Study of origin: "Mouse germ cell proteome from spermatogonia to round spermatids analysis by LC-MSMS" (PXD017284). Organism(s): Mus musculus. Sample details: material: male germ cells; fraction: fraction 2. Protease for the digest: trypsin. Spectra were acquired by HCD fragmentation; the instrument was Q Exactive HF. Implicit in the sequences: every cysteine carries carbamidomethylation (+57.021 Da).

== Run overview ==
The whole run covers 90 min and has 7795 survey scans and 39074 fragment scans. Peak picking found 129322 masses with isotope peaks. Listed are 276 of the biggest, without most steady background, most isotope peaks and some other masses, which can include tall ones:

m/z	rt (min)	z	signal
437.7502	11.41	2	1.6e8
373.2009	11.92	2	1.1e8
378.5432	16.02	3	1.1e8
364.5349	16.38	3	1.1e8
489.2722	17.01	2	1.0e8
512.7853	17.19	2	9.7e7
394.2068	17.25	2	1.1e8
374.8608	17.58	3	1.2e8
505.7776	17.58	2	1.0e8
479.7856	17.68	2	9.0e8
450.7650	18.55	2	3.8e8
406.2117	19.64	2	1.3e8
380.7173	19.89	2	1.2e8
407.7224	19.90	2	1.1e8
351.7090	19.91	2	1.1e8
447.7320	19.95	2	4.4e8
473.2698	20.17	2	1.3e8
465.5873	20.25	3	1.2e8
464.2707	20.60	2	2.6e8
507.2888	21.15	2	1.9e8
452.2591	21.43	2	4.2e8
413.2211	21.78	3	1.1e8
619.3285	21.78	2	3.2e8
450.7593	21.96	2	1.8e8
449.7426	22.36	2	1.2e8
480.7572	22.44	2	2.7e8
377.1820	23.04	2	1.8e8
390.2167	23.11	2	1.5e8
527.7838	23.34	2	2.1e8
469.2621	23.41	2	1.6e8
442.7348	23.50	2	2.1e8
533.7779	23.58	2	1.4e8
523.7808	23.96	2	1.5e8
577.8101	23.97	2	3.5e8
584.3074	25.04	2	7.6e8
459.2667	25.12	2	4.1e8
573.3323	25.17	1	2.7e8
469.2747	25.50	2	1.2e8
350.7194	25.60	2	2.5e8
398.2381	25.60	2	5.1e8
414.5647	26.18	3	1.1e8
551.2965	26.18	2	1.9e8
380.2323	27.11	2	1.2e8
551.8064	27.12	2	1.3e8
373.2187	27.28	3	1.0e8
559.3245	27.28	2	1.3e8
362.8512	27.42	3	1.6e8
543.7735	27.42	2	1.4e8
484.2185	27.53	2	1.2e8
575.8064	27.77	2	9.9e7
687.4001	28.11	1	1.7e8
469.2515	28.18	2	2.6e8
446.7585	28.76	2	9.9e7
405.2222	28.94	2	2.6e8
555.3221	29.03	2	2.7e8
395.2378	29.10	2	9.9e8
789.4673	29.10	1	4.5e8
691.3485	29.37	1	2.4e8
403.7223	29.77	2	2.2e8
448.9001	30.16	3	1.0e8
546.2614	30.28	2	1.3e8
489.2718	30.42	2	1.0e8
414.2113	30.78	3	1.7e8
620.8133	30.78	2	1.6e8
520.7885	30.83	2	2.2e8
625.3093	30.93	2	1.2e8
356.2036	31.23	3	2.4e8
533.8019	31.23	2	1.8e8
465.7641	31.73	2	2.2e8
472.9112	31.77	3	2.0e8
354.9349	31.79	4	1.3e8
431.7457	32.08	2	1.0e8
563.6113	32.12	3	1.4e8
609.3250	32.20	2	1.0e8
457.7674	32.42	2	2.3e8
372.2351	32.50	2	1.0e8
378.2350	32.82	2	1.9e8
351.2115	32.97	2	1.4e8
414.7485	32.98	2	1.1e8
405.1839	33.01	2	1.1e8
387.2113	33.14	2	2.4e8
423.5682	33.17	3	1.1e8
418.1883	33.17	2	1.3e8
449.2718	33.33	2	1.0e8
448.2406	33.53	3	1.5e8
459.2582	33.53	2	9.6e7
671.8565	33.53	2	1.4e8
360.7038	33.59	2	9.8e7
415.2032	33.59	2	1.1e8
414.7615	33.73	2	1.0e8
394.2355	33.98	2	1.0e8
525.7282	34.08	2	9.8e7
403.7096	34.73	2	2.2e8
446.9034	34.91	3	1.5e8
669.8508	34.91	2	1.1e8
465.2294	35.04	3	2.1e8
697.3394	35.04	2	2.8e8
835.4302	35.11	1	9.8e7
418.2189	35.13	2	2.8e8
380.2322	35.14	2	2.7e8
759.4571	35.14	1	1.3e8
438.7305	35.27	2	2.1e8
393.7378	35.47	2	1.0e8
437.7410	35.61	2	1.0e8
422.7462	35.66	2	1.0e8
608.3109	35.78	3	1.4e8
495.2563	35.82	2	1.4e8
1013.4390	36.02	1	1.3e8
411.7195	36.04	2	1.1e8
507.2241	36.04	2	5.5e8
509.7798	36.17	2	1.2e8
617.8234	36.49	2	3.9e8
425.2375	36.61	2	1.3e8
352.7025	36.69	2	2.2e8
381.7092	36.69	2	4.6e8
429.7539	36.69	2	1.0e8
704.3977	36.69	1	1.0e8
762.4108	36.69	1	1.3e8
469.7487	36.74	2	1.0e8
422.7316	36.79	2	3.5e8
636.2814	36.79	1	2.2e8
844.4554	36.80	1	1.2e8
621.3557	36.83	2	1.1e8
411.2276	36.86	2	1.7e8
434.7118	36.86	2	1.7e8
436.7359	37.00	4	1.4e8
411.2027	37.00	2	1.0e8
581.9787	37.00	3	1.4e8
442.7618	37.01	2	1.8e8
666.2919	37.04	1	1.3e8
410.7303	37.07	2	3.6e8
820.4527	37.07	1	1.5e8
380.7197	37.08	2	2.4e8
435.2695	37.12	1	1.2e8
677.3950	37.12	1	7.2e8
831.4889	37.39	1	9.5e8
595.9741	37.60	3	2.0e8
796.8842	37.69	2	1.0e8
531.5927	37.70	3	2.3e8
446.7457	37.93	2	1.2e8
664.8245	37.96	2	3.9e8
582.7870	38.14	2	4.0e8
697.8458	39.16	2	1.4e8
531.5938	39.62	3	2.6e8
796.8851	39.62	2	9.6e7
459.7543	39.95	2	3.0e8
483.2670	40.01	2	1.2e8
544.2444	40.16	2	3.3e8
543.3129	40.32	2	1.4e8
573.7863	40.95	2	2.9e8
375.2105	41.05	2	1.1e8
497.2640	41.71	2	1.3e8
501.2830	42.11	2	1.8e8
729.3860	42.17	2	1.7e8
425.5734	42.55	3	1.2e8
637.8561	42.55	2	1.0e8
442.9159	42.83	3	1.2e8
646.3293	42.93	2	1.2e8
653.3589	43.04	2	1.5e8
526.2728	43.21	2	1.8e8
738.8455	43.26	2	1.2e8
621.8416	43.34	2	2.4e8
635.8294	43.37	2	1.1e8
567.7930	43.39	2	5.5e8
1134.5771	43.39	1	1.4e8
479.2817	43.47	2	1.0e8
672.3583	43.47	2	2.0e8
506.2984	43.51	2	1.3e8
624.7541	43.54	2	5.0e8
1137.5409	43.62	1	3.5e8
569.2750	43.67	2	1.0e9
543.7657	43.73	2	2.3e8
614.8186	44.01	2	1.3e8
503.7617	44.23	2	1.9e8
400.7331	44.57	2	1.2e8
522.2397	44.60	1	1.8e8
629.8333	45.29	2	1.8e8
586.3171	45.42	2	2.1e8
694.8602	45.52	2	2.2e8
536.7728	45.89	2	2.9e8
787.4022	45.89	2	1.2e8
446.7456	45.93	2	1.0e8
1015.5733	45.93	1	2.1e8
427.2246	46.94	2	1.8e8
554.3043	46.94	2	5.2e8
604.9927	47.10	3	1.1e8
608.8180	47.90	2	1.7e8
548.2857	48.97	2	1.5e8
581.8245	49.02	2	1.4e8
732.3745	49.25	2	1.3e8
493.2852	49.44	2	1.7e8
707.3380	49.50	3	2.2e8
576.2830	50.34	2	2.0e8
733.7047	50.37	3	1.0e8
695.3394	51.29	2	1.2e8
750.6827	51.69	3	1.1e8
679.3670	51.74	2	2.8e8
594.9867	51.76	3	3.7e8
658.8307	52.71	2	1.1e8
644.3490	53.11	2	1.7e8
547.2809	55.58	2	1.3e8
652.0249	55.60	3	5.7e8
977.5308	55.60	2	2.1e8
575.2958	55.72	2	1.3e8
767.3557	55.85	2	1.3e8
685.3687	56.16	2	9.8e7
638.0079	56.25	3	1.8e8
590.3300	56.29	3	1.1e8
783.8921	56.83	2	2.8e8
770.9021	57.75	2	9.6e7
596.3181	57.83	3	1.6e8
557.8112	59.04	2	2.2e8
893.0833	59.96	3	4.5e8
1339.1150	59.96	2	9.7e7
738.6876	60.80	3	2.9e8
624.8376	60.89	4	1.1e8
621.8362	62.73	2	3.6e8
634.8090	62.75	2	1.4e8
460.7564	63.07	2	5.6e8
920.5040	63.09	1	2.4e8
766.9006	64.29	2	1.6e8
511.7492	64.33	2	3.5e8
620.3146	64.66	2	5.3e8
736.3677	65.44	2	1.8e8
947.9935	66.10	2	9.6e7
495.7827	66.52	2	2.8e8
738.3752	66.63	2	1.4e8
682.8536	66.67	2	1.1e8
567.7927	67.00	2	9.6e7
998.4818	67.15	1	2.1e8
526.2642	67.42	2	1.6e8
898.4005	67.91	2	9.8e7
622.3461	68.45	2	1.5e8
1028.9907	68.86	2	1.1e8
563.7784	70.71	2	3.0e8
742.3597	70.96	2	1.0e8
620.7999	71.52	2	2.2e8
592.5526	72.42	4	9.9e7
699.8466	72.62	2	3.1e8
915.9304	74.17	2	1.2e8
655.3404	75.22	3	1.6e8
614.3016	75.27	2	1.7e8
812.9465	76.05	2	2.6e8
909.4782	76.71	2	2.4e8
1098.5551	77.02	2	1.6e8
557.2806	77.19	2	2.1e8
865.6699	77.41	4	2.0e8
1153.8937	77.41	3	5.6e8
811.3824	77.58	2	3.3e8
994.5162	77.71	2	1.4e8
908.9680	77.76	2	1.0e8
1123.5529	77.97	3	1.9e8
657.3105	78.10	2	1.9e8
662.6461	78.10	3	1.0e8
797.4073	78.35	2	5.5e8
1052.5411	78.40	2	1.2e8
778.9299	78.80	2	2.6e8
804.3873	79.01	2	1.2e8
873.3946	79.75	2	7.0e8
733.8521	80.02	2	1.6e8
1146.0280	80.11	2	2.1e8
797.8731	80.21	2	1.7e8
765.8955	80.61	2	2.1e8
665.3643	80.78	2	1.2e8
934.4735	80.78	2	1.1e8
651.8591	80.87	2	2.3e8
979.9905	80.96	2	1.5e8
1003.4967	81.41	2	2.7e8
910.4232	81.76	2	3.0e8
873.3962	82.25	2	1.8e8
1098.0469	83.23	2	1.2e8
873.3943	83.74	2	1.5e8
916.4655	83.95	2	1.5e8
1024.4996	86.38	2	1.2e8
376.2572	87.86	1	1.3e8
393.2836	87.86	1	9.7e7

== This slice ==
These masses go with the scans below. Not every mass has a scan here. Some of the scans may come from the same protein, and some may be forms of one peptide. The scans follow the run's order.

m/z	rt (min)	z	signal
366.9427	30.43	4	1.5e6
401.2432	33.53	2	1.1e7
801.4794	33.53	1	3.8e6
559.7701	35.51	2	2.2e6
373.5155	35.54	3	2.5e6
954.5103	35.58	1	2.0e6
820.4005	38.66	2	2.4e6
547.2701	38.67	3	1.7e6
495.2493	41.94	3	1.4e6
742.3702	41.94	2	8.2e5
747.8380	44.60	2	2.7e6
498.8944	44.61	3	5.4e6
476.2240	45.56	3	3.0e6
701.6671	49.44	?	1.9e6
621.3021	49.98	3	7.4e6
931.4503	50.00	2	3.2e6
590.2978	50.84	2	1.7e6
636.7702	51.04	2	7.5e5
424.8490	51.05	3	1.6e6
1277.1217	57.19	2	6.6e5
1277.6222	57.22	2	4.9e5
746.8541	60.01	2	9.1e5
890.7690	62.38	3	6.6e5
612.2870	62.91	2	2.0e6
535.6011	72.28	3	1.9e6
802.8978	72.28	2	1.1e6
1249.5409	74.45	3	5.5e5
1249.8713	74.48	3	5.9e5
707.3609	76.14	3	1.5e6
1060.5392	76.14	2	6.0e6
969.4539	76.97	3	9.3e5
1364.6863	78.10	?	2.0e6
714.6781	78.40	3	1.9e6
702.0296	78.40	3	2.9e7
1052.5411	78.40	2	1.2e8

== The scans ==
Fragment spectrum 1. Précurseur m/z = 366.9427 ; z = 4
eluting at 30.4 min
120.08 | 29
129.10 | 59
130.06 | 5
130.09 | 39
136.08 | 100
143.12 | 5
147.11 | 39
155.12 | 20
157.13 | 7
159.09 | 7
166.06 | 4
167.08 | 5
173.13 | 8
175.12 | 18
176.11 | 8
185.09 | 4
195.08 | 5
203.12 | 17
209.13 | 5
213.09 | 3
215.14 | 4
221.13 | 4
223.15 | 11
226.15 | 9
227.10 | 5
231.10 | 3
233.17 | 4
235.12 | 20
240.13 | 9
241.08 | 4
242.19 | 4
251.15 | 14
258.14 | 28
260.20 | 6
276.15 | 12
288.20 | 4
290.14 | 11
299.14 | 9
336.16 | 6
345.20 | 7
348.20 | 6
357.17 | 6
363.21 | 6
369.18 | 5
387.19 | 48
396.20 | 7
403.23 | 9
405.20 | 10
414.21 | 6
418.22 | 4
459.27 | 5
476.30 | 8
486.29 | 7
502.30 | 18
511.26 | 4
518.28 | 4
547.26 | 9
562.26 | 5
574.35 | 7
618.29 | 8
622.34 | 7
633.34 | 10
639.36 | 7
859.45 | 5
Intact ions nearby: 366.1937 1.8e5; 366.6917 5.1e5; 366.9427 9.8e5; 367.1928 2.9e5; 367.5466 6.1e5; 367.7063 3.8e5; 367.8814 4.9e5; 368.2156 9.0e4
Peptide: KPHIYYGSLEEK with an M+1 precursor (prob. 99%)
Matched peaks:
129.10,y1-H2O
130.09,y1-NH3
136.08,immonium Y
147.11,y1
209.13,b2-NH3
223.15,internal HI-CO
226.15,b2
235.12,internal PH
251.15,internal HI
258.14,y2-H2O
276.15,y2
345.20,b3-H2O
348.20,internal PHI
363.21,b3
387.19,y3-H2O
405.20,y3
414.21,internal HIY
459.27,b4-NH3
476.30,b4
511.26,internal PHIY
518.28,y4
622.34,b5-NH3
639.36,b5
859.45,b7

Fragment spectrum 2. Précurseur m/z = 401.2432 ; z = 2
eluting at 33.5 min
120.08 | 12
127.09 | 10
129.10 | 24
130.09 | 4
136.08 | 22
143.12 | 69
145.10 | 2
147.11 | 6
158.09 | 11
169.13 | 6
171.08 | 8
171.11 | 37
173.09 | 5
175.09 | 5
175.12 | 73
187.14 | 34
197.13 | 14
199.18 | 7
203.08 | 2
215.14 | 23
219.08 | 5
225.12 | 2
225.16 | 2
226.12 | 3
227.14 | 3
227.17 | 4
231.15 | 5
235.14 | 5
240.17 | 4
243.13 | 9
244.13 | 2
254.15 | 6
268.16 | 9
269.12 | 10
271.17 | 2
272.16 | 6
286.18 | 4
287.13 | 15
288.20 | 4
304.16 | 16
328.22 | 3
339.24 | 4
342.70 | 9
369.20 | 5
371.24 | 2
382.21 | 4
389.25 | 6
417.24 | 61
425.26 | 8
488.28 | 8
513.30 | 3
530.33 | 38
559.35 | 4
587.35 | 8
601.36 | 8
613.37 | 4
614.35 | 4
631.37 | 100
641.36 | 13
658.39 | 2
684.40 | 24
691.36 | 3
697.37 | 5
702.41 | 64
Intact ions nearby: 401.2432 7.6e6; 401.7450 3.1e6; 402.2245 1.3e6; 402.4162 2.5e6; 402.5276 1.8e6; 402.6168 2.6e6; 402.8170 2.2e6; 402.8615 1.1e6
Peptide: VATLLER (prob. 99%)
Matched peaks:
143.12,a2
145.10,internal AT-CO
158.09,y1-NH3
171.11,b2
173.09,internal AT
175.12,y1
187.14,internal TL-CO
197.13,internal TL-H2O
199.18,internal LL-CO
215.14,internal TL
225.12,internal LE-H2O
227.17,internal LL
243.13,internal LE
254.15,b3-H2O
268.16,internal ATL-H2O
272.16,b3
286.18,internal ATL
287.13,y2-NH3
304.16,y2
328.22,internal TLL
342.70,y6-H2O²⁺
417.24,y3
513.30,y4-NH3
530.33,y4
613.37,y5-H2O
614.35,y5-NH3
631.37,y5
684.40,y6-H2O
702.41,y6

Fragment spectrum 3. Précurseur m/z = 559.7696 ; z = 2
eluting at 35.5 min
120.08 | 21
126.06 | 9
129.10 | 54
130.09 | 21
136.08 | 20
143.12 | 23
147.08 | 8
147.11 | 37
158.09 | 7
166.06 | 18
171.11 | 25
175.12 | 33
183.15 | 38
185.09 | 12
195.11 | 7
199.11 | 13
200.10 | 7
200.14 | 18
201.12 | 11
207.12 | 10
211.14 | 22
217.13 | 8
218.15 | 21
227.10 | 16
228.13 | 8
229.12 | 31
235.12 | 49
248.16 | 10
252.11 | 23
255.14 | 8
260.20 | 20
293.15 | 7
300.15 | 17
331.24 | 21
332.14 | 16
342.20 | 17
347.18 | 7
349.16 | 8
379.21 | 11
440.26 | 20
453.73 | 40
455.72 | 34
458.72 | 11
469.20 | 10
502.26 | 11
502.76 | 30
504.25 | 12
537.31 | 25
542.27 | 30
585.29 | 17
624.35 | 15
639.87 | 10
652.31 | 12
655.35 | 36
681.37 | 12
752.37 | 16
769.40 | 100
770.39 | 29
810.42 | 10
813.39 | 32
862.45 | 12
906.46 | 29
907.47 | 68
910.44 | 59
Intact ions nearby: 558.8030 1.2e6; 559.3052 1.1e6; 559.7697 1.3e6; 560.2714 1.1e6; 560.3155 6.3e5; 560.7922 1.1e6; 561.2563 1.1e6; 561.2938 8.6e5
Peptide: DPHNIYFGR (prob. 99%)
Matched peaks:
120.08,immonium F
136.08,immonium Y
158.09,y1-NH3
175.12,y1
185.09,a2
332.14,b3-H2O
349.16,internal PHN
379.21,y3
453.73,y7²⁺
502.26,y8²⁺
542.27,y4
655.35,y5
752.37,y6-NH3
769.40,y6
906.46,y7

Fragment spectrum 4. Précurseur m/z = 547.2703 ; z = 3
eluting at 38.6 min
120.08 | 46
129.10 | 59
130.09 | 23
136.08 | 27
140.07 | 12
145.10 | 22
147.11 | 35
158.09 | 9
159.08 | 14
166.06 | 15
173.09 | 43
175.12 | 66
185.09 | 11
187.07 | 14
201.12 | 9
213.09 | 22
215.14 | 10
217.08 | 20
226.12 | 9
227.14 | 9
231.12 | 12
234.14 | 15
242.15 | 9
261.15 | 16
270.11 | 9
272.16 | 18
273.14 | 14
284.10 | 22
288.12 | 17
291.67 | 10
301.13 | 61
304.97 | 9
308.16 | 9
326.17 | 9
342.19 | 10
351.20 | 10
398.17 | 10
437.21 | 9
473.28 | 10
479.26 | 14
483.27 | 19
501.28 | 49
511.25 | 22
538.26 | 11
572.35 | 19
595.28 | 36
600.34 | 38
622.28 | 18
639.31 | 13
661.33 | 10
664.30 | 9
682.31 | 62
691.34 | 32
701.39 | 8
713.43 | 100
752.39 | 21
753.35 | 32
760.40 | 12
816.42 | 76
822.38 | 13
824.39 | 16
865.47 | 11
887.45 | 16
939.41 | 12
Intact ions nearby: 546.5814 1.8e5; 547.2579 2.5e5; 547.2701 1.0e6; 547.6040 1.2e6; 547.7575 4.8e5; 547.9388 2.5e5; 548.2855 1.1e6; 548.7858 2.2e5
Peptide: RGVSTVTDAASGTFDR (prob. 99%)
Matched peaks:
120.08,immonium F
158.09,y1-NH3
175.12,y1
270.11,internal TDA-H2O
288.12,internal TDA
291.67,b6-H2O²⁺
342.19,b7-H2O²⁺
351.20,b7²⁺
437.21,y3
473.28,a5
483.27,b5-H2O
501.28,b5
538.26,y4
572.35,a6
595.28,y5
600.34,b6
664.30,y13²⁺
682.31,y6
701.39,b7
753.35,y7
816.42,b8
824.39,y8
887.45,b9
939.41,y9

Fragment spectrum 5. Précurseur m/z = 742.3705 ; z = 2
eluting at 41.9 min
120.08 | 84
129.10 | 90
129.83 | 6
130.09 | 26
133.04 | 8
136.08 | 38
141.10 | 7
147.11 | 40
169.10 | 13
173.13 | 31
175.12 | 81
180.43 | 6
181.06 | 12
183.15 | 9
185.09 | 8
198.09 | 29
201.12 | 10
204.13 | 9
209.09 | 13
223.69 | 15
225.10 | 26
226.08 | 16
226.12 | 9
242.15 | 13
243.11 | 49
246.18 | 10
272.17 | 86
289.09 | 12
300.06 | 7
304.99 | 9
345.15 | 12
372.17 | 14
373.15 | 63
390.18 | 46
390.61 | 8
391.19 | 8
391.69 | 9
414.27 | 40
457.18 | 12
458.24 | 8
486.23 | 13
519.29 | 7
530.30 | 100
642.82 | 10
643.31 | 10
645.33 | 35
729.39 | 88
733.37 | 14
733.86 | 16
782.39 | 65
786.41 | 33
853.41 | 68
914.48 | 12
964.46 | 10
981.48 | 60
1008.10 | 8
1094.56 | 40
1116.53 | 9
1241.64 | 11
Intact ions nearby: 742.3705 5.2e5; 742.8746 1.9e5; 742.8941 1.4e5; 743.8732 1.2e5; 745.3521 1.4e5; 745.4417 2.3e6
Peptide: QNFLQAHN(+0.98)GQGLR (prob. 99%)
Matched peaks:
120.08,immonium F
175.12,y1
225.10,b2-H2O
226.08,b2-NH3
242.15,internal LQ
243.11,b2
372.17,b3-H2O
373.15,b3-NH3
390.18,b3
391.69,y7²⁺
486.23,b4-NH3
530.30,y5
645.33,y6
733.37,precursor-H2O²⁺
733.86,precursor-NH3²⁺
782.39,y7
964.46,y9-NH3
981.48,y9
1094.56,y10
1241.64,y11

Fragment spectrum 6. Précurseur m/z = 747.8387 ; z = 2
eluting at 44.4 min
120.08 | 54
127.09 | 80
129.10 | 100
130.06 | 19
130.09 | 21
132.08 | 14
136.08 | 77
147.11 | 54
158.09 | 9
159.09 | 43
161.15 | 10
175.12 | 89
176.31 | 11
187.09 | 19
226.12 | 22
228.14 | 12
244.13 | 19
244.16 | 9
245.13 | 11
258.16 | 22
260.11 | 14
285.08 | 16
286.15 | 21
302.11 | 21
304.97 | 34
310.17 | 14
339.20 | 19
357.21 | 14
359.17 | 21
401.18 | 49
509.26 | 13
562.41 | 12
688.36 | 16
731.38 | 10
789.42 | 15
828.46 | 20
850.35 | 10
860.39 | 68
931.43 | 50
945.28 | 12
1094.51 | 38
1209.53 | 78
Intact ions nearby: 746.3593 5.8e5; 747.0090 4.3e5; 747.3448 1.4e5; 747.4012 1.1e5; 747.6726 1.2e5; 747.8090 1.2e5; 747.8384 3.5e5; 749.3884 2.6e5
Peptide: VWDYAGDNYVHR (prob. 99%)
Matched peaks:
136.08,immonium Y
158.09,y1-NH3
159.09,immonium W
175.12,y1
258.16,a2
286.15,b2
302.11,internal WD
401.18,b3
688.36,y5
860.39,y7
931.43,y8
1094.51,y9
1209.53,y10

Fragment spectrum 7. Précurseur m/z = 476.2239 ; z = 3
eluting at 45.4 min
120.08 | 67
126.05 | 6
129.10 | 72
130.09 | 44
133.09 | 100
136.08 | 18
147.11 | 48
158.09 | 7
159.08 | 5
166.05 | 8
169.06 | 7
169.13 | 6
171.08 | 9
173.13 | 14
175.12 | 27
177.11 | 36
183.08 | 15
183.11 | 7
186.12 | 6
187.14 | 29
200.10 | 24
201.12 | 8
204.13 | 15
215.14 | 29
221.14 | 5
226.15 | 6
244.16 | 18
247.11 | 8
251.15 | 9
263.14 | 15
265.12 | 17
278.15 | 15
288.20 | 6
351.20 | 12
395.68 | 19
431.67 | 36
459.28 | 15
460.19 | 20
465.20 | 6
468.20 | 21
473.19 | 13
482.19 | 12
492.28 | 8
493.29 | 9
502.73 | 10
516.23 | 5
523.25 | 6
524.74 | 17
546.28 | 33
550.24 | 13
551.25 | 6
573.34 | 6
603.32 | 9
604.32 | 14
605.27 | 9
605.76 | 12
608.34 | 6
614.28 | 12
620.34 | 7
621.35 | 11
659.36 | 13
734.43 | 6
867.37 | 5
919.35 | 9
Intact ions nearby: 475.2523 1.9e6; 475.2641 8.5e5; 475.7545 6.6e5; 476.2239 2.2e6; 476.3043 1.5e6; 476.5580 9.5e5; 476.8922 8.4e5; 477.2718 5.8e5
Peptide: AQVAQPGGDTIFGK and a calcium ion in place of two protons (+37.947 Da), position not fixed by the fragments (prob. 40%)
Matched peaks:
120.08,immonium F
129.10,y1-H2O
130.09,y1-NH3
147.11,y1
183.08,b2-NH3
186.12,y2-H2O
200.10,b2
204.13,y2
351.20,y3
465.20,y9²⁺
614.28,y12²⁺

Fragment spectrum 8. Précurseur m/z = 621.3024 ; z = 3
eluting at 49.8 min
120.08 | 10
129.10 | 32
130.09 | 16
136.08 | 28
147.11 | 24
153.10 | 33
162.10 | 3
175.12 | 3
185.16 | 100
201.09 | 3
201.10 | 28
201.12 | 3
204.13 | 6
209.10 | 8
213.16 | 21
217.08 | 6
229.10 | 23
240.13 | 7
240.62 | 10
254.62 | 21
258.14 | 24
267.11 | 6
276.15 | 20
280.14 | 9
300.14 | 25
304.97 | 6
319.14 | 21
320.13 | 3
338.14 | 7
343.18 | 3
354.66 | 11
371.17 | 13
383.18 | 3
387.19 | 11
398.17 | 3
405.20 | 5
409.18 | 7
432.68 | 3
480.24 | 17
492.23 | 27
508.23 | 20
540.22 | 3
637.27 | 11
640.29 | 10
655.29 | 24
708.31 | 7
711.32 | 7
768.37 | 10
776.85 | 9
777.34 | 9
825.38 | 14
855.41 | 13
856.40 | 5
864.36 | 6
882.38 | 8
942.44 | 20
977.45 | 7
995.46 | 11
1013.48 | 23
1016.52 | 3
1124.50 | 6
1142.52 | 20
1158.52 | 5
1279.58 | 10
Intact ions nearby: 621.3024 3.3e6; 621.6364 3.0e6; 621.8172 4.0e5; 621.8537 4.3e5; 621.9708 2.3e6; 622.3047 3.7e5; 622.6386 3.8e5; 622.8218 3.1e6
Peptide: LVPMAAHEASSLYSEEK (prob. 99%)
Matched peaks:
129.10,y1-H2O
130.09,y1-NH3
136.08,immonium Y
147.11,y1
185.16,a2
201.09,internal EA
201.10,internal PM-CO
201.12,internal SL
209.10,internal AH
213.16,b2
217.08,internal SE
229.10,internal PM
258.14,y2-H2O
267.11,internal HE
276.15,y2
280.14,internal AAH
300.14,internal PMA
319.14,y5-H2O²⁺
320.13,internal AHE-H2O
338.14,internal AHE
371.17,internal PMAA
387.19,y3-H2O
405.20,y3
409.18,internal AAHE
492.23,y4
508.23,internal PMAAH
637.27,internal PMAAHE
640.29,y11²⁺
655.29,y5
711.32,y13²⁺
768.37,y6
776.85,y14²⁺
777.34,y14²⁺ M+1
825.38,y15²⁺
855.41,y7
942.44,y8
995.46,y9-H2O
1013.48,y9
1124.50,y10-H2O
1142.52,y10
1279.58,y11

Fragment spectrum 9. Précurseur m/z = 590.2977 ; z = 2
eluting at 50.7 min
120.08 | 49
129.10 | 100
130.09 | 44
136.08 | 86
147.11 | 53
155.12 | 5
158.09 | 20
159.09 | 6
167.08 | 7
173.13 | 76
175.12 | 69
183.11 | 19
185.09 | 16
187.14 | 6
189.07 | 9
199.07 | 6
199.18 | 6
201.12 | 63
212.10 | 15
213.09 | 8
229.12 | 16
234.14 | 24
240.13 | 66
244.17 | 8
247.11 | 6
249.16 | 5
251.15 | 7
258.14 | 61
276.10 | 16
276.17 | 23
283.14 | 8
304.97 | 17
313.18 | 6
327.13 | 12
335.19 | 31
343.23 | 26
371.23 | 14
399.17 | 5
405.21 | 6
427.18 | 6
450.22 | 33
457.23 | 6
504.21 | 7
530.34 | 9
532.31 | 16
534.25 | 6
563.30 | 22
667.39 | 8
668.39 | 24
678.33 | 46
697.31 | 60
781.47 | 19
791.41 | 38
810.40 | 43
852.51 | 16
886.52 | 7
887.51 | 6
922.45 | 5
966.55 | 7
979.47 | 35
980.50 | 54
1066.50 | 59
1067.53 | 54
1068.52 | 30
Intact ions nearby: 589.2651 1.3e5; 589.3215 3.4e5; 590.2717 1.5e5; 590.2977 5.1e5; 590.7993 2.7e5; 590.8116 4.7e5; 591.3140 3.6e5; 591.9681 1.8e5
Peptide: ISGMIDLDTSK (prob. 99%)
Matched peaks:
129.10,y1-H2O
130.09,y1-NH3
147.11,y1
173.13,a2
183.11,b2-H2O
189.07,internal GM
201.12,b2
229.12,internal ID
234.14,y2
240.13,b3-H2O
258.14,b3
276.10,internal SGM
335.19,y3
450.22,y4
457.23,internal IDLD
563.30,y5
678.33,y6
791.41,y7
922.45,y8
979.47,y9
1066.50,y10
Apparently also in the isolation window: ISGLIYEETR, charge 2, m/z 590.81; its peaks: y1 175.12, y2 276.17, b4 371.23, y3 405.21, y4 534.25, y5 697.31, y6 810.40, y8 980.50, y9 1067.53

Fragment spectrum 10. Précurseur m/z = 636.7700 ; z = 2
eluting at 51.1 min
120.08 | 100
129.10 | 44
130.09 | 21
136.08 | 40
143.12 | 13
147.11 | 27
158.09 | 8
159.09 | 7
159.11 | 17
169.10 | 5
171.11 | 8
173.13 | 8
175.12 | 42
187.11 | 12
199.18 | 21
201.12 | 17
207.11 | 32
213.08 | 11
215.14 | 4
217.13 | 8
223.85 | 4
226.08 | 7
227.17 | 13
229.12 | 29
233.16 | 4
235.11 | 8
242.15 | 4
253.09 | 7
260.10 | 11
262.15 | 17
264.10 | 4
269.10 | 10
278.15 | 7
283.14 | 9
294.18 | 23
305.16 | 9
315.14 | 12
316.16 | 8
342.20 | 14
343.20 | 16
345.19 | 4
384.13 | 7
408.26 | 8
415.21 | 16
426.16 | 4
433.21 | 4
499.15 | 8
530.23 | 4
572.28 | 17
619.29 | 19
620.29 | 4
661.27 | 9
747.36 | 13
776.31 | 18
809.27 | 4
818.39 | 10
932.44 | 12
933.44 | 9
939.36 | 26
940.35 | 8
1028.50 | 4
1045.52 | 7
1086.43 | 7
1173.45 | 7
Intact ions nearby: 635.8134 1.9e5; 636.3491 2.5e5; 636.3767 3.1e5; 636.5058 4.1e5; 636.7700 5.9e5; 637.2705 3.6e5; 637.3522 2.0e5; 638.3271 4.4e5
Peptide: VSFYDMDHMK (prob. 99%)
Matched peaks:
120.08,immonium F
129.10,y1-H2O
130.09,y1-NH3
136.08,immonium Y
147.11,y1
159.11,a2
169.10,b2-H2O
187.11,b2
278.15,y2
316.16,b3-H2O
384.13,internal MDH
415.21,y3
426.16,internal FYD
499.15,internal DMDH
530.23,y4
661.27,y5
776.31,y6
939.36,y7
1086.43,y8
1173.45,y9

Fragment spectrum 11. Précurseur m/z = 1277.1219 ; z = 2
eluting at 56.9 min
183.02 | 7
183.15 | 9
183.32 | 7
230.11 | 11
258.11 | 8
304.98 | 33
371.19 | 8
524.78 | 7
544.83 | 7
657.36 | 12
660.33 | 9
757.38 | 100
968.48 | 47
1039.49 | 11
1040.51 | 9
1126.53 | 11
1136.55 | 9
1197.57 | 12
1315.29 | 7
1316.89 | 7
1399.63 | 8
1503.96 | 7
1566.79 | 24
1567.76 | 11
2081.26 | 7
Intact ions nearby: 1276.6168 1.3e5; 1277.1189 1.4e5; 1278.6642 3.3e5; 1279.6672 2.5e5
Peptide: QEIQEGQINIAMASAPNPPSSGAGGK with an M+1 precursor (prob. 90%)
Matched peaks:
230.11,a2
258.11,b2
371.19,b3
660.33,y8
757.38,y9
968.48,y11
1040.51,b9
1126.53,y13
1136.55,b10-NH3
1197.57,y14
1566.79,b15-H2O
1567.76,b15-NH3

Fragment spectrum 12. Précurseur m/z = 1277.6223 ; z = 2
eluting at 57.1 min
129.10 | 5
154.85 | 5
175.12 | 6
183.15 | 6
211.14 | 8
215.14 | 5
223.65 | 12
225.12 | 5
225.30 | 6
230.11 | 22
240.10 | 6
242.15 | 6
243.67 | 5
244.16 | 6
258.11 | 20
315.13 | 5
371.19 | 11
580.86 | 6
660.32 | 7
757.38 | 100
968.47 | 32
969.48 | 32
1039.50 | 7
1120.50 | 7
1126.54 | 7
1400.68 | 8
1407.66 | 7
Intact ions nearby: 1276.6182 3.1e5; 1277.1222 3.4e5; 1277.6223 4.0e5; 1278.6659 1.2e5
Peptide: QEIQEGQINIAMASAPNPPSSGAGGK with an M+2 precursor (prob. 90%)
Matched peaks:
129.10,y1-H2O
230.11,a2
240.10,b2-H2O
242.15,internal IQ
258.11,b2
315.13,internal QEG
371.19,b3
660.32,y8
757.38,y9
968.47,y11
969.48,y11 M+1
1039.50,y12
1126.54,y13

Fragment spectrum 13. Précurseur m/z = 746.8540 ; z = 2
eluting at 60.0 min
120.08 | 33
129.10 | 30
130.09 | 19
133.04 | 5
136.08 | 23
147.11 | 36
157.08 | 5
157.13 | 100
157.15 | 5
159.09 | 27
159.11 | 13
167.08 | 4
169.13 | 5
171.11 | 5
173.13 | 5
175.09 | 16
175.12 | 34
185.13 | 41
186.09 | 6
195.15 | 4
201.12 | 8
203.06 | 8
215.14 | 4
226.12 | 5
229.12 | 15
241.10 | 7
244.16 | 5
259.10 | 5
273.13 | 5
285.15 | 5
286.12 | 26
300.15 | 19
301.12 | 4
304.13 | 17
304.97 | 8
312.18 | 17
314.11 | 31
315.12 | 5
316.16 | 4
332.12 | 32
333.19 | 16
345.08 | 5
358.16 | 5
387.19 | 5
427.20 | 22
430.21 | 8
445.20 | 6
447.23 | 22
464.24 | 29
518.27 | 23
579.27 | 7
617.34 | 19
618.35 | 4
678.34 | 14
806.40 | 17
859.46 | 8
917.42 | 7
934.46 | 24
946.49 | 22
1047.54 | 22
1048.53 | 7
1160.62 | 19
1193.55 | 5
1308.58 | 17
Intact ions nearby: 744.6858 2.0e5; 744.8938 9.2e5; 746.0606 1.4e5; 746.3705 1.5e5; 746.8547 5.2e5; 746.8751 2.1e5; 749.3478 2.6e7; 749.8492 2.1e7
Peptide: AIDSCSLEVANWK (prob. 99%)
Matched peaks:
129.10,y1-H2O
130.09,y1-NH3
133.04,immonium C(cam)
147.11,y1
157.13,a2
159.09,immonium W
171.11,internal VA
173.13,internal SL-CO
185.13,b2
186.09,internal AN
201.12,internal SL
203.06,internal DS
229.12,internal ID
285.15,internal VAN
300.15,b3
316.16,y2-NH3
333.19,y2
387.19,b4
430.21,y3-NH3
447.23,y3
518.27,y4
617.34,y5
859.46,y7
946.49,y8
1193.55,y10
1308.58,y11

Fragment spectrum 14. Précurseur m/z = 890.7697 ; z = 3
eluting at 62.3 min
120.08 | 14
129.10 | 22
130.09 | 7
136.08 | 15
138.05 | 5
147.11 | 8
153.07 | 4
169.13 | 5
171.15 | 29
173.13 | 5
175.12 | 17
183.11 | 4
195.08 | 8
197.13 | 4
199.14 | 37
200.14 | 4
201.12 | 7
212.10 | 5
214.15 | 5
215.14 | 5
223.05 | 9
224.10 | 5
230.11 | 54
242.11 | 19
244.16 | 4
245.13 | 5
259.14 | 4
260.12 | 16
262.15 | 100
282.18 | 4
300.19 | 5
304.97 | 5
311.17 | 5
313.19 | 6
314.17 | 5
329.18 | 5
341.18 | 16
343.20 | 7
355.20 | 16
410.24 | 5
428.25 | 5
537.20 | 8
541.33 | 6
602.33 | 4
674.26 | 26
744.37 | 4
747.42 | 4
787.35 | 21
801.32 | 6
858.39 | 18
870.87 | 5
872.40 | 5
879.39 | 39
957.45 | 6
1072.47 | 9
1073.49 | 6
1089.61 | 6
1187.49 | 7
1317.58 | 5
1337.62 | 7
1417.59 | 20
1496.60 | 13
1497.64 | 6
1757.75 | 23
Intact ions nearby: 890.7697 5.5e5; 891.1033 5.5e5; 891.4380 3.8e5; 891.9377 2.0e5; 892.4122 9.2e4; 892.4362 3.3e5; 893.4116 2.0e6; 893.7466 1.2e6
Peptide: VVTQLTGTLPSGVTEDDVALHCN(+0.98)SR (prob. 99%)
Matched peaks:
171.15,a2
173.13,internal VT-CO
175.12,y1
183.11,internal VT-H2O
197.13,internal LT-H2O
199.14,b2
201.12,internal VT
212.10,internal TQ-H2O
215.14,internal LT
224.10,internal PSG-H2O
230.11,internal TQ
242.11,internal PSG
245.13,y2-NH3
260.12,internal TGT
262.15,y2
282.18,b3-H2O
300.19,b3
311.17,internal VTQ-H2O
329.18,internal VTQ
341.18,internal PSGV
343.20,internal TQL
355.20,internal LPSG
410.24,b4-H2O
428.25,b4
537.20,y4
541.33,b5
674.26,y5
787.35,y6
858.39,y7
870.87,y16-NH3²⁺
879.39,y16²⁺
957.45,y8
1072.47,y9
1417.59,y12
1757.75,y16

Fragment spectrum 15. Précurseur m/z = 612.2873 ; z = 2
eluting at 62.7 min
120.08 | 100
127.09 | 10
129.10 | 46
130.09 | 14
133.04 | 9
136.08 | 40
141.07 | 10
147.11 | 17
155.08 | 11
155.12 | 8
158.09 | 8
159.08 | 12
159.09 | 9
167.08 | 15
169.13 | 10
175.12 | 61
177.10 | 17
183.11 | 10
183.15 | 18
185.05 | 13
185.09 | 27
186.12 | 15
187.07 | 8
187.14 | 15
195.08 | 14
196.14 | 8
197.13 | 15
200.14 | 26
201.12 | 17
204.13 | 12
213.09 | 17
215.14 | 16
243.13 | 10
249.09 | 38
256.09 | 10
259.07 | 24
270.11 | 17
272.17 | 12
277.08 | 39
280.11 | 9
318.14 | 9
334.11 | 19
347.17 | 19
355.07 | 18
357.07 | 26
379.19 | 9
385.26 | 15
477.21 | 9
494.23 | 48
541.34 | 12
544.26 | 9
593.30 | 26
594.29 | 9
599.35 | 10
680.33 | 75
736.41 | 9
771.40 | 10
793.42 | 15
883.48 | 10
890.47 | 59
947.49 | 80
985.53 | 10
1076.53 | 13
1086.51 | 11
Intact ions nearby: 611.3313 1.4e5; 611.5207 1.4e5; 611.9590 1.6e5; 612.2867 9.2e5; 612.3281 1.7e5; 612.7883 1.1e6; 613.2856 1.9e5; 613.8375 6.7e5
Peptide: M(+15.99)EGPLSVFGDR (prob. 99%)
Matched peaks:
120.08,immonium F
127.09,internal GP-CO
155.08,internal GP
158.09,y1-NH3
159.08,internal EG-CO
175.12,y1
183.11,internal LS-H2O
187.07,internal EG
201.12,internal LS
213.09,b2-CH4SO
249.09,a2
259.07,b2-H2O
270.11,b3-CH4SO
277.08,b2
334.11,b3
347.17,y3
477.21,y4-NH3
494.23,y4
593.30,y5
680.33,y6
793.42,y7
890.47,y8
947.49,y9
1076.53,y10

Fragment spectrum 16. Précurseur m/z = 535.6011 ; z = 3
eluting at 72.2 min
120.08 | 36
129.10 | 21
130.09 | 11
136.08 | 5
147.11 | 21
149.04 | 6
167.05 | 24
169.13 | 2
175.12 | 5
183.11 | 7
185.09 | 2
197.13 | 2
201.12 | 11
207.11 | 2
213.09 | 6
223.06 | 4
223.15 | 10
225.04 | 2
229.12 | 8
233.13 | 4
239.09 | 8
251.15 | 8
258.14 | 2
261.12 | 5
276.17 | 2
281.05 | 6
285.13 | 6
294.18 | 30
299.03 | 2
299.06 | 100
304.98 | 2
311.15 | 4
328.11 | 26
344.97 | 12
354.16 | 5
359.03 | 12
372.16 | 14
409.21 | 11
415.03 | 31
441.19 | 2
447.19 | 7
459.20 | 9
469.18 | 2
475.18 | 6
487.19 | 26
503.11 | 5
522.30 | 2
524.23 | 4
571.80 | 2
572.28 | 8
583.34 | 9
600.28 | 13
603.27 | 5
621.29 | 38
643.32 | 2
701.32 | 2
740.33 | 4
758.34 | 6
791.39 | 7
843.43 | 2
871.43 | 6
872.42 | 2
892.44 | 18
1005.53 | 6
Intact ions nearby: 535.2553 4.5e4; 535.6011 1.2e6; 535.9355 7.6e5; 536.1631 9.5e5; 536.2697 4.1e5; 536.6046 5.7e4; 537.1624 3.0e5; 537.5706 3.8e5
Peptide: IDSFHITGLPDDFK (prob. 99%)
Matched peaks:
120.08,immonium F
129.10,y1-H2O
130.09,y1-NH3
147.11,y1
201.12,a2
229.12,b2
276.17,y2-H2O
294.18,y2
311.15,y5²⁺
328.11,internal PDD
354.16,internal SFH-H2O
372.16,internal SFH
409.21,y3
475.18,internal PDDF
487.19,internal DSFH
524.23,y4
571.80,y10²⁺
572.28,a5
600.28,b5
603.27,y5-H2O
621.29,y5
791.39,y7
843.43,a8
871.43,b8
892.44,y8
1005.53,y9

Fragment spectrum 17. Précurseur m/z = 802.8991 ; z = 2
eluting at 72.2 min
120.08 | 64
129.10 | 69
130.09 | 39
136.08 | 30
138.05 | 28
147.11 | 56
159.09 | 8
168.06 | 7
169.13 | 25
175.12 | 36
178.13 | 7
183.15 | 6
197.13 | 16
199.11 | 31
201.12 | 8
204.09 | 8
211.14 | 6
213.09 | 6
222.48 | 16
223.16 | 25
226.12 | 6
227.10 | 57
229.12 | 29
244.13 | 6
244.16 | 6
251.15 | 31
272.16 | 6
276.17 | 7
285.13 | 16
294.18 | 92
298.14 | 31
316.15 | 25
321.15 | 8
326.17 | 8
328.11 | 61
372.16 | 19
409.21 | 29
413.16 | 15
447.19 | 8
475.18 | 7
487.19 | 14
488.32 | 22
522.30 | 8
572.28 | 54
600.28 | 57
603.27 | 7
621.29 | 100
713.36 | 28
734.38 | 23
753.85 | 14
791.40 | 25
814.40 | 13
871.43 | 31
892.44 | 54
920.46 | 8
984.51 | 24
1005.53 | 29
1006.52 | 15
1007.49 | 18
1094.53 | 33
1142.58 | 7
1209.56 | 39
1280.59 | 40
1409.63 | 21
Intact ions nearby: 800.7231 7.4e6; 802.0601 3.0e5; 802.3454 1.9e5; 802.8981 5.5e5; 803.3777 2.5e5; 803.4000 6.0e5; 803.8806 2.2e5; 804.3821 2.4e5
Same neutral mass as scan 16, at another charge and at about the same time. Recurring here: that scan's b8, y1, y2, y3, y5, y7, y8 and y9.
Peptide: IDSFHITGLPDDFK (prob. 99%)
Matched peaks:
120.08,immonium F
129.10,y1-H2O
130.09,y1-NH3
147.11,y1
183.15,internal LP-CO
201.12,a2
211.14,internal LP
213.09,internal PD
223.16,internal HI-CO
229.12,b2
251.15,internal HI
276.17,y2-H2O
285.13,internal FH
294.18,y2
298.14,b3-H2O
316.15,b3
326.17,internal LPD
328.11,internal PDD
372.16,internal SFH
409.21,y3
475.18,internal PDDF
487.19,internal DSFH
572.28,a5
600.28,b5
603.27,y5-H2O
621.29,y5
713.36,b6
734.38,y6
791.40,y7
814.40,b7
871.43,b8
892.44,y8
984.51,b9
1005.53,y9
1142.58,y10

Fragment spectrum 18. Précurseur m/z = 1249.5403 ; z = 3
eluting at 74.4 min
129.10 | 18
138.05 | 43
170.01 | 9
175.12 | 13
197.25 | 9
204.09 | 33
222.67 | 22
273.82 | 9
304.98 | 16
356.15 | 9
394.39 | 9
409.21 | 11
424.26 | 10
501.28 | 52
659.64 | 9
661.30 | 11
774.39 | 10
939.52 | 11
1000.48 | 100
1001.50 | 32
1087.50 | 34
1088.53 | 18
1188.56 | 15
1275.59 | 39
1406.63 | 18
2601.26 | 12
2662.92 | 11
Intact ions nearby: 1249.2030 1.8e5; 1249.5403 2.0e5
Peptide: GAEQDNPNQYSWGENYAASSGLMSTSPELCPTQR with an M+1 precursor (prob. 85%)
Matched peaks:
175.12,y1
501.28,y4
661.30,y5
774.39,y6
1000.48,y8
1087.50,y9
1188.56,y10
1275.59,y11
1406.63,y12

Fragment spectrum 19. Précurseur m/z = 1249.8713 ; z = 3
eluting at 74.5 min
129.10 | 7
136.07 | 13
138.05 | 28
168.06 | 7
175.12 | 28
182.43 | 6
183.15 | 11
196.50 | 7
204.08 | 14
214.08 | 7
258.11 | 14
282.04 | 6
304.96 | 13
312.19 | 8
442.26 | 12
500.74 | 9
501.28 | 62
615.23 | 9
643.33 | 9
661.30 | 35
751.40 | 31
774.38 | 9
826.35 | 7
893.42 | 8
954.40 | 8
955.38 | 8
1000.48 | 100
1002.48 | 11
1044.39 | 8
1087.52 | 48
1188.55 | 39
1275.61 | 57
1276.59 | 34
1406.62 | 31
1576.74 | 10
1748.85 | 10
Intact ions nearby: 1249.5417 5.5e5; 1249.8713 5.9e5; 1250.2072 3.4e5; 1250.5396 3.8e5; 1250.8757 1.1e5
Peptide: GAEQDNPNQYSWGENYAASSGLMSTSPELCPTQR with an M+2 precursor (prob. 85%)
Matched peaks:
136.07,immonium Y
175.12,y1
258.11,b3
500.74,y8²⁺
501.28,y4
615.23,b6
661.30,y5
774.38,y6
826.35,b8
954.40,b9
1000.48,y8
1087.52,y9
1188.55,y10
1275.61,y11
1406.62,y12
1576.74,y14

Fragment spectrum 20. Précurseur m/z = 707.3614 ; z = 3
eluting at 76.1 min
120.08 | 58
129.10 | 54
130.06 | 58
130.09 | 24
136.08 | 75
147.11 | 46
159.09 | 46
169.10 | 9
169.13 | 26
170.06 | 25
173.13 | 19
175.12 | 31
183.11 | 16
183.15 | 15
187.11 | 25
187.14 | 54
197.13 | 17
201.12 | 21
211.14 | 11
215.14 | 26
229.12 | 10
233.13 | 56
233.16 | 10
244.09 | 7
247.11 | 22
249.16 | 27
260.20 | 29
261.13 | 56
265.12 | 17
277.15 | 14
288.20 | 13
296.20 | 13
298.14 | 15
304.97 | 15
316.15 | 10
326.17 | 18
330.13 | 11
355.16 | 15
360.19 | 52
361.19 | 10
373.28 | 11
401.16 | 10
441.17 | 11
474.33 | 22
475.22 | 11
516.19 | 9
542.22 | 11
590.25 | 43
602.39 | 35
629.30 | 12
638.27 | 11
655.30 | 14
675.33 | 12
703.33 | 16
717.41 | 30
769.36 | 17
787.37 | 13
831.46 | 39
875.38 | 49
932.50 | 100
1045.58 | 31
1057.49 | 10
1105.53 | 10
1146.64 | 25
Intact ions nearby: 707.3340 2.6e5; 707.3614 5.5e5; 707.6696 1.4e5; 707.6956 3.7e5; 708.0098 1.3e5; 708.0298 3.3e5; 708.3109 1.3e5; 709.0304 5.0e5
Peptide: M(+15.99)LVDDIGDVTITNDGATILK (prob. 99%)
Matched peaks:
129.10,y1-H2O
130.09,y1-NH3
147.11,y1
173.13,internal VT-CO
183.11,internal VT-H2O
187.14,y3²⁺
197.13,b2-CH4SO
201.12,internal VT
215.14,internal TI
229.12,internal DI
233.13,a2
244.09,internal DGA
260.20,y2
261.13,b2
296.20,b3-CH4SO
298.14,internal DVT-H2O
316.15,internal DVT
330.13,internal VDD
360.19,b3
373.28,y3
401.16,internal DDIG
474.33,y4
475.22,b4
590.25,b5
602.39,y6
703.33,b6
717.41,y7
831.46,y8
875.38,b8
932.50,y9
1045.58,y10
1057.49,b10-H2O
1146.64,y11

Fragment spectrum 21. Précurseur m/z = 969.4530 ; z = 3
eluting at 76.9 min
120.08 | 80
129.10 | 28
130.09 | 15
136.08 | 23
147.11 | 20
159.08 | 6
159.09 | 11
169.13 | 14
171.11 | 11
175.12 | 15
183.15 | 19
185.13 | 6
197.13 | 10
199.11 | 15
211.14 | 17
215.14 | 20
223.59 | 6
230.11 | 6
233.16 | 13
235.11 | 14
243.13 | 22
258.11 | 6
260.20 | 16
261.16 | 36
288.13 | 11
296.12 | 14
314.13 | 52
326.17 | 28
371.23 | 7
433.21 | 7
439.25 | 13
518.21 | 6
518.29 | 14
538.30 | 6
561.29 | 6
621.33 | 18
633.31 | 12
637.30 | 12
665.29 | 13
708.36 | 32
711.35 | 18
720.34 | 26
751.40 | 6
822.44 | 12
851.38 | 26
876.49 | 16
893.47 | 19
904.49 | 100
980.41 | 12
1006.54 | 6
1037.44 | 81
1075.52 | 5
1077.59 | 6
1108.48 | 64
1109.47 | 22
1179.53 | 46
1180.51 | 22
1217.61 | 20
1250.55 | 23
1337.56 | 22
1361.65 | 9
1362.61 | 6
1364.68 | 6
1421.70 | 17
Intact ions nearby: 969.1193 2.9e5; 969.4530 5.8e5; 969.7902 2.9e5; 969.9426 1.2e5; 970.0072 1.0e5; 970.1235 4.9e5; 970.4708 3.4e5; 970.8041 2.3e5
Peptide: LELAGHSPVPTDFGFSAAAGEMSDEEIK with an M+1 precursor (prob. 99%)
Matched peaks:
120.08,immonium F
129.10,y1-H2O
130.09,y1-NH3
147.11,y1
159.08,internal SA
169.13,internal PV-CO
171.11,internal PT-CO
185.13,internal LA
197.13,internal PV
199.11,internal PT
215.14,a2
230.11,internal SAA
235.11,internal FS
243.13,b2
258.11,internal AGE
260.20,y2
296.12,internal PTD-H2O
314.13,internal PTD
371.23,y3-H2O
518.29,y4
621.33,b6
633.31,y5
665.29,internal PTDFGF
708.36,b7
711.35,b14²⁺
720.34,y6
851.38,y7
876.49,a9
904.49,b9
980.41,y8
1037.44,y9
1108.48,y10
1179.53,y11
1217.61,b12
1250.55,y12
1364.68,b13
1421.70,b14

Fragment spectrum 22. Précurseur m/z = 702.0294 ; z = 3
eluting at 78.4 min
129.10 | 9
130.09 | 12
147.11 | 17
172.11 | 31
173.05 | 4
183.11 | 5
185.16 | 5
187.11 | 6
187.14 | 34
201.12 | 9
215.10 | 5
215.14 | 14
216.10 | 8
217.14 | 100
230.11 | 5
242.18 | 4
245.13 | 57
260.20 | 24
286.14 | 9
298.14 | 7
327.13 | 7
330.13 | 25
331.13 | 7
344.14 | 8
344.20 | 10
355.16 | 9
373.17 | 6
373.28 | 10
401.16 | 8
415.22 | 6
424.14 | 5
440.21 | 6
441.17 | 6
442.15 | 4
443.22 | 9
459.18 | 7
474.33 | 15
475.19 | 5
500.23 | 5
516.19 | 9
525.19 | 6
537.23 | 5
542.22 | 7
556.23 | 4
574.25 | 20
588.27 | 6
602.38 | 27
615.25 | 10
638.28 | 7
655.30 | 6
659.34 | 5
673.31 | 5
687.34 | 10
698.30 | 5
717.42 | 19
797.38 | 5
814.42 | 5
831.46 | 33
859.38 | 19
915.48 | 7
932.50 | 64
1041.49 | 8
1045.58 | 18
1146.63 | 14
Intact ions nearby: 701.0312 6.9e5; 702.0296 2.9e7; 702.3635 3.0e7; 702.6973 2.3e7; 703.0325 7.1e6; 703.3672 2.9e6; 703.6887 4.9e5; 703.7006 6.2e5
Compared with scan 20, the neutral mass is about 16.00 Da lighter. Recurring here: scan 20's y3²⁺, y4, y6, y7, y8, y9, y10 and y11. Moved by the same mass: scan 20's b2 to 245.13, b3 to 344.20, b5 to 574.25, b6 to 687.34, b8 to 859.38.
Peptide: MLVDDIGDVTITNDGATILK (prob. 99%)
Matched peaks:
129.10,y1-H2O
130.09,y1-NH3
147.11,y1
173.05,internal GD
183.11,internal VT-H2O
187.11,internal VD-CO
187.14,y3²⁺
201.12,internal VT
215.10,internal VD
215.14,internal TI
216.10,internal TN
217.14,a2
230.11,internal GAT
242.18,y2-H2O
245.13,b2
260.20,y2
286.14,internal DIG
330.13,internal VDD
331.13,internal TND
344.14,internal DDI
344.20,b3
373.17,internal GDVT
373.28,y3
401.16,internal DDIG
474.33,y4
574.25,b5
602.38,y6
659.34,a6
687.34,b6
717.42,y7
831.46,y8
859.38,b8
915.48,y9-NH3
932.50,y9
1041.49,b10-H2O
1045.58,y10
1146.63,y11

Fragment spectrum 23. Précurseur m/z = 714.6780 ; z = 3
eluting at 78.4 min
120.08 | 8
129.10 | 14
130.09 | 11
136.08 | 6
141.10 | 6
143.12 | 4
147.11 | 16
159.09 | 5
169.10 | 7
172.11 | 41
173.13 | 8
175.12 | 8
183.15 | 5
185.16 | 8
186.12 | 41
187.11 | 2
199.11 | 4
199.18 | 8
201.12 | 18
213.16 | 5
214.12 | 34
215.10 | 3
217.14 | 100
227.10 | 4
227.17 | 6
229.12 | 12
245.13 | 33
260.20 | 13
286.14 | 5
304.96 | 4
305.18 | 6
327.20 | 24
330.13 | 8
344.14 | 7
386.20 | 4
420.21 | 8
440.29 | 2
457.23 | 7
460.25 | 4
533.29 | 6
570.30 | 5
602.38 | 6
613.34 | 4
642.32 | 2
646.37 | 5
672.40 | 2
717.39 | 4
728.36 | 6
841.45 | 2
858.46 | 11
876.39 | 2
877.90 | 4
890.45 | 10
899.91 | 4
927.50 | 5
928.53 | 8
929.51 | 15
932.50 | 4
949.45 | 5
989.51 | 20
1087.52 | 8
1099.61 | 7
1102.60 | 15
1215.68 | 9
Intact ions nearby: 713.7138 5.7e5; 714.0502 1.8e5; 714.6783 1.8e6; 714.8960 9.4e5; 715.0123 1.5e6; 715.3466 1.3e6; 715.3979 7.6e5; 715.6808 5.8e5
Peptide: MLVDDIGDVTITNDGATILK and a calcium ion in place of two protons (+37.947 Da), position not fixed by the fragments (prob. 40%)
Matched peaks:
129.10,y1-H2O
130.09,y1-NH3
147.11,y1
217.14,a2
245.13,b2
260.20,y2
286.14,internal DIG
330.13,internal VDD
344.14,internal DDI
602.38,y6
728.36,y14²⁺
899.91,y17²⁺
932.50,y9
949.45,y18²⁺

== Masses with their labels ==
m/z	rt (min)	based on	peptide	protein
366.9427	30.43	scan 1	KPHIYYGSLEEK with an M+1 precursor	Prpf4
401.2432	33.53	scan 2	VATLLER	Ptpn23
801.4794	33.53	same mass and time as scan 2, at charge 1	VATLLER	Ptpn23
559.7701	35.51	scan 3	DPHNIYFGR	Trmt11
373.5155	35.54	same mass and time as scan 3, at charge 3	DPHNIYFGR	Trmt11
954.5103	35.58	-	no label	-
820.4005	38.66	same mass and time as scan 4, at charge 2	RGVSTVTDAASGTFDR	Bcas3
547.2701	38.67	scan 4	RGVSTVTDAASGTFDR	Bcas3
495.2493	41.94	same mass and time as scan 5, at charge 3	QNFLQAHN(+0.98)GQGLR	Ptpn23
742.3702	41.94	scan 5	QNFLQAHN(+0.98)GQGLR	Ptpn23
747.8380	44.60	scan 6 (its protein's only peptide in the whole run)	VWDYAGDNYVHR	Brap (rests on one peptide)
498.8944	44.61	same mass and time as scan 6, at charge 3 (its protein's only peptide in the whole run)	VWDYAGDNYVHR	Brap (rests on one peptide)
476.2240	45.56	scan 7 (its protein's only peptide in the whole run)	AQVAQPGGDTIFGK plus a calcium ion in place of two protons (+37.947 Da), site not determined (only a guess)	Hint1, if the peptide is right (rests on one peptide)
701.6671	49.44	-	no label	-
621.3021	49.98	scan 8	LVPMAAHEASSLYSEEK	Ptpn23
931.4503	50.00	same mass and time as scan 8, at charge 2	LVPMAAHEASSLYSEEK	Ptpn23
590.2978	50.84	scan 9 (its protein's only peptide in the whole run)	ISGMIDLDTSK	Osbpl2 (rests on one peptide)
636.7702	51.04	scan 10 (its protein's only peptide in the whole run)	VSFYDMDHMK	Trim36 (rests on one peptide)
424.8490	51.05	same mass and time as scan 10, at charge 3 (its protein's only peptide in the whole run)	VSFYDMDHMK	Trim36 (rests on one peptide)
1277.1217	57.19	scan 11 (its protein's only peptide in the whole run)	QEIQEGQINIAMASAPNPPSSGAGGK with an M+1 precursor	Brap (rests on one peptide)
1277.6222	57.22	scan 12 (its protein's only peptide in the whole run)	QEIQEGQINIAMASAPNPPSSGAGGK with an M+2 precursor	Brap (rests on one peptide)
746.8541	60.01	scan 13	AIDSCSLEVANWK	Kif22
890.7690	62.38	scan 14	VVTQLTGTLPSGVTEDDVALHCN(+0.98)SR	Bcas3
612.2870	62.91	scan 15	M(+15.99)EGPLSVFGDR	Tcp1
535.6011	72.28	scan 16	IDSFHITGLPDDFK	Vps13a
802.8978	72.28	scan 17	IDSFHITGLPDDFK	Vps13a
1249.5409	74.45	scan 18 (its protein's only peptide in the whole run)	GAEQDNPNQYSWGENYAASSGLMSTSPELCPTQR with an M+1 precursor	Pank4 (rests on one peptide)
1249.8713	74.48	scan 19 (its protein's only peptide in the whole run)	GAEQDNPNQYSWGENYAASSGLMSTSPELCPTQR with an M+2 precursor	Pank4 (rests on one peptide)
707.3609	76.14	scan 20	M(+15.99)LVDDIGDVTITNDGATILK	Tcp1
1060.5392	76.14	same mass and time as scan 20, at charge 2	M(+15.99)LVDDIGDVTITNDGATILK	Tcp1
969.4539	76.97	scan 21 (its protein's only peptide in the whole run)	LELAGHSPVPTDFGFSAAAGEMSDEEIK with an M+1 precursor	Brap (rests on one peptide)
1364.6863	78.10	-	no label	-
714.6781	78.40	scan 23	MLVDDIGDVTITNDGATILK, carrying a calcium ion in place of two protons (+37.947 Da) at an undetermined site (only a guess)	Tcp1, if the peptide is right
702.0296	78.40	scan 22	MLVDDIGDVTITNDGATILK	Tcp1
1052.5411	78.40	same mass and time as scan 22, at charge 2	MLVDDIGDVTITNDGATILK	Tcp1

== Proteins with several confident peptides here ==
- Scans 2, 5 and 8: 3 peptides of Tyrosine-protein phosphatase non-receptor type 23 (Ptpn23, Q6PB44). These scans cover residues 360-376, 688-694 and 1659-1671 of its 1692 residues.
- Scans 4 and 14: 2 peptides of BCAS3 microtubule associated cell migration factor (Bcas3, Q8CCN5). These scans cover residues 286-310 and 813-828 of its 928 residues.
- Scans 6, 11, 12 and 21: 3 peptides of BRCA1-associated protein (Brap, Q99MP8). These scans cover residues 10-37, 364-375 and 554-579 of its 591 residues.
- Scans 15, 20 and 22: 2 peptides of T-complex protein 1 subunit alpha (Tcp1, P11983). These scans cover residues 1-11 and 44-63 of its 556 residues. Scan 23 may belong here too.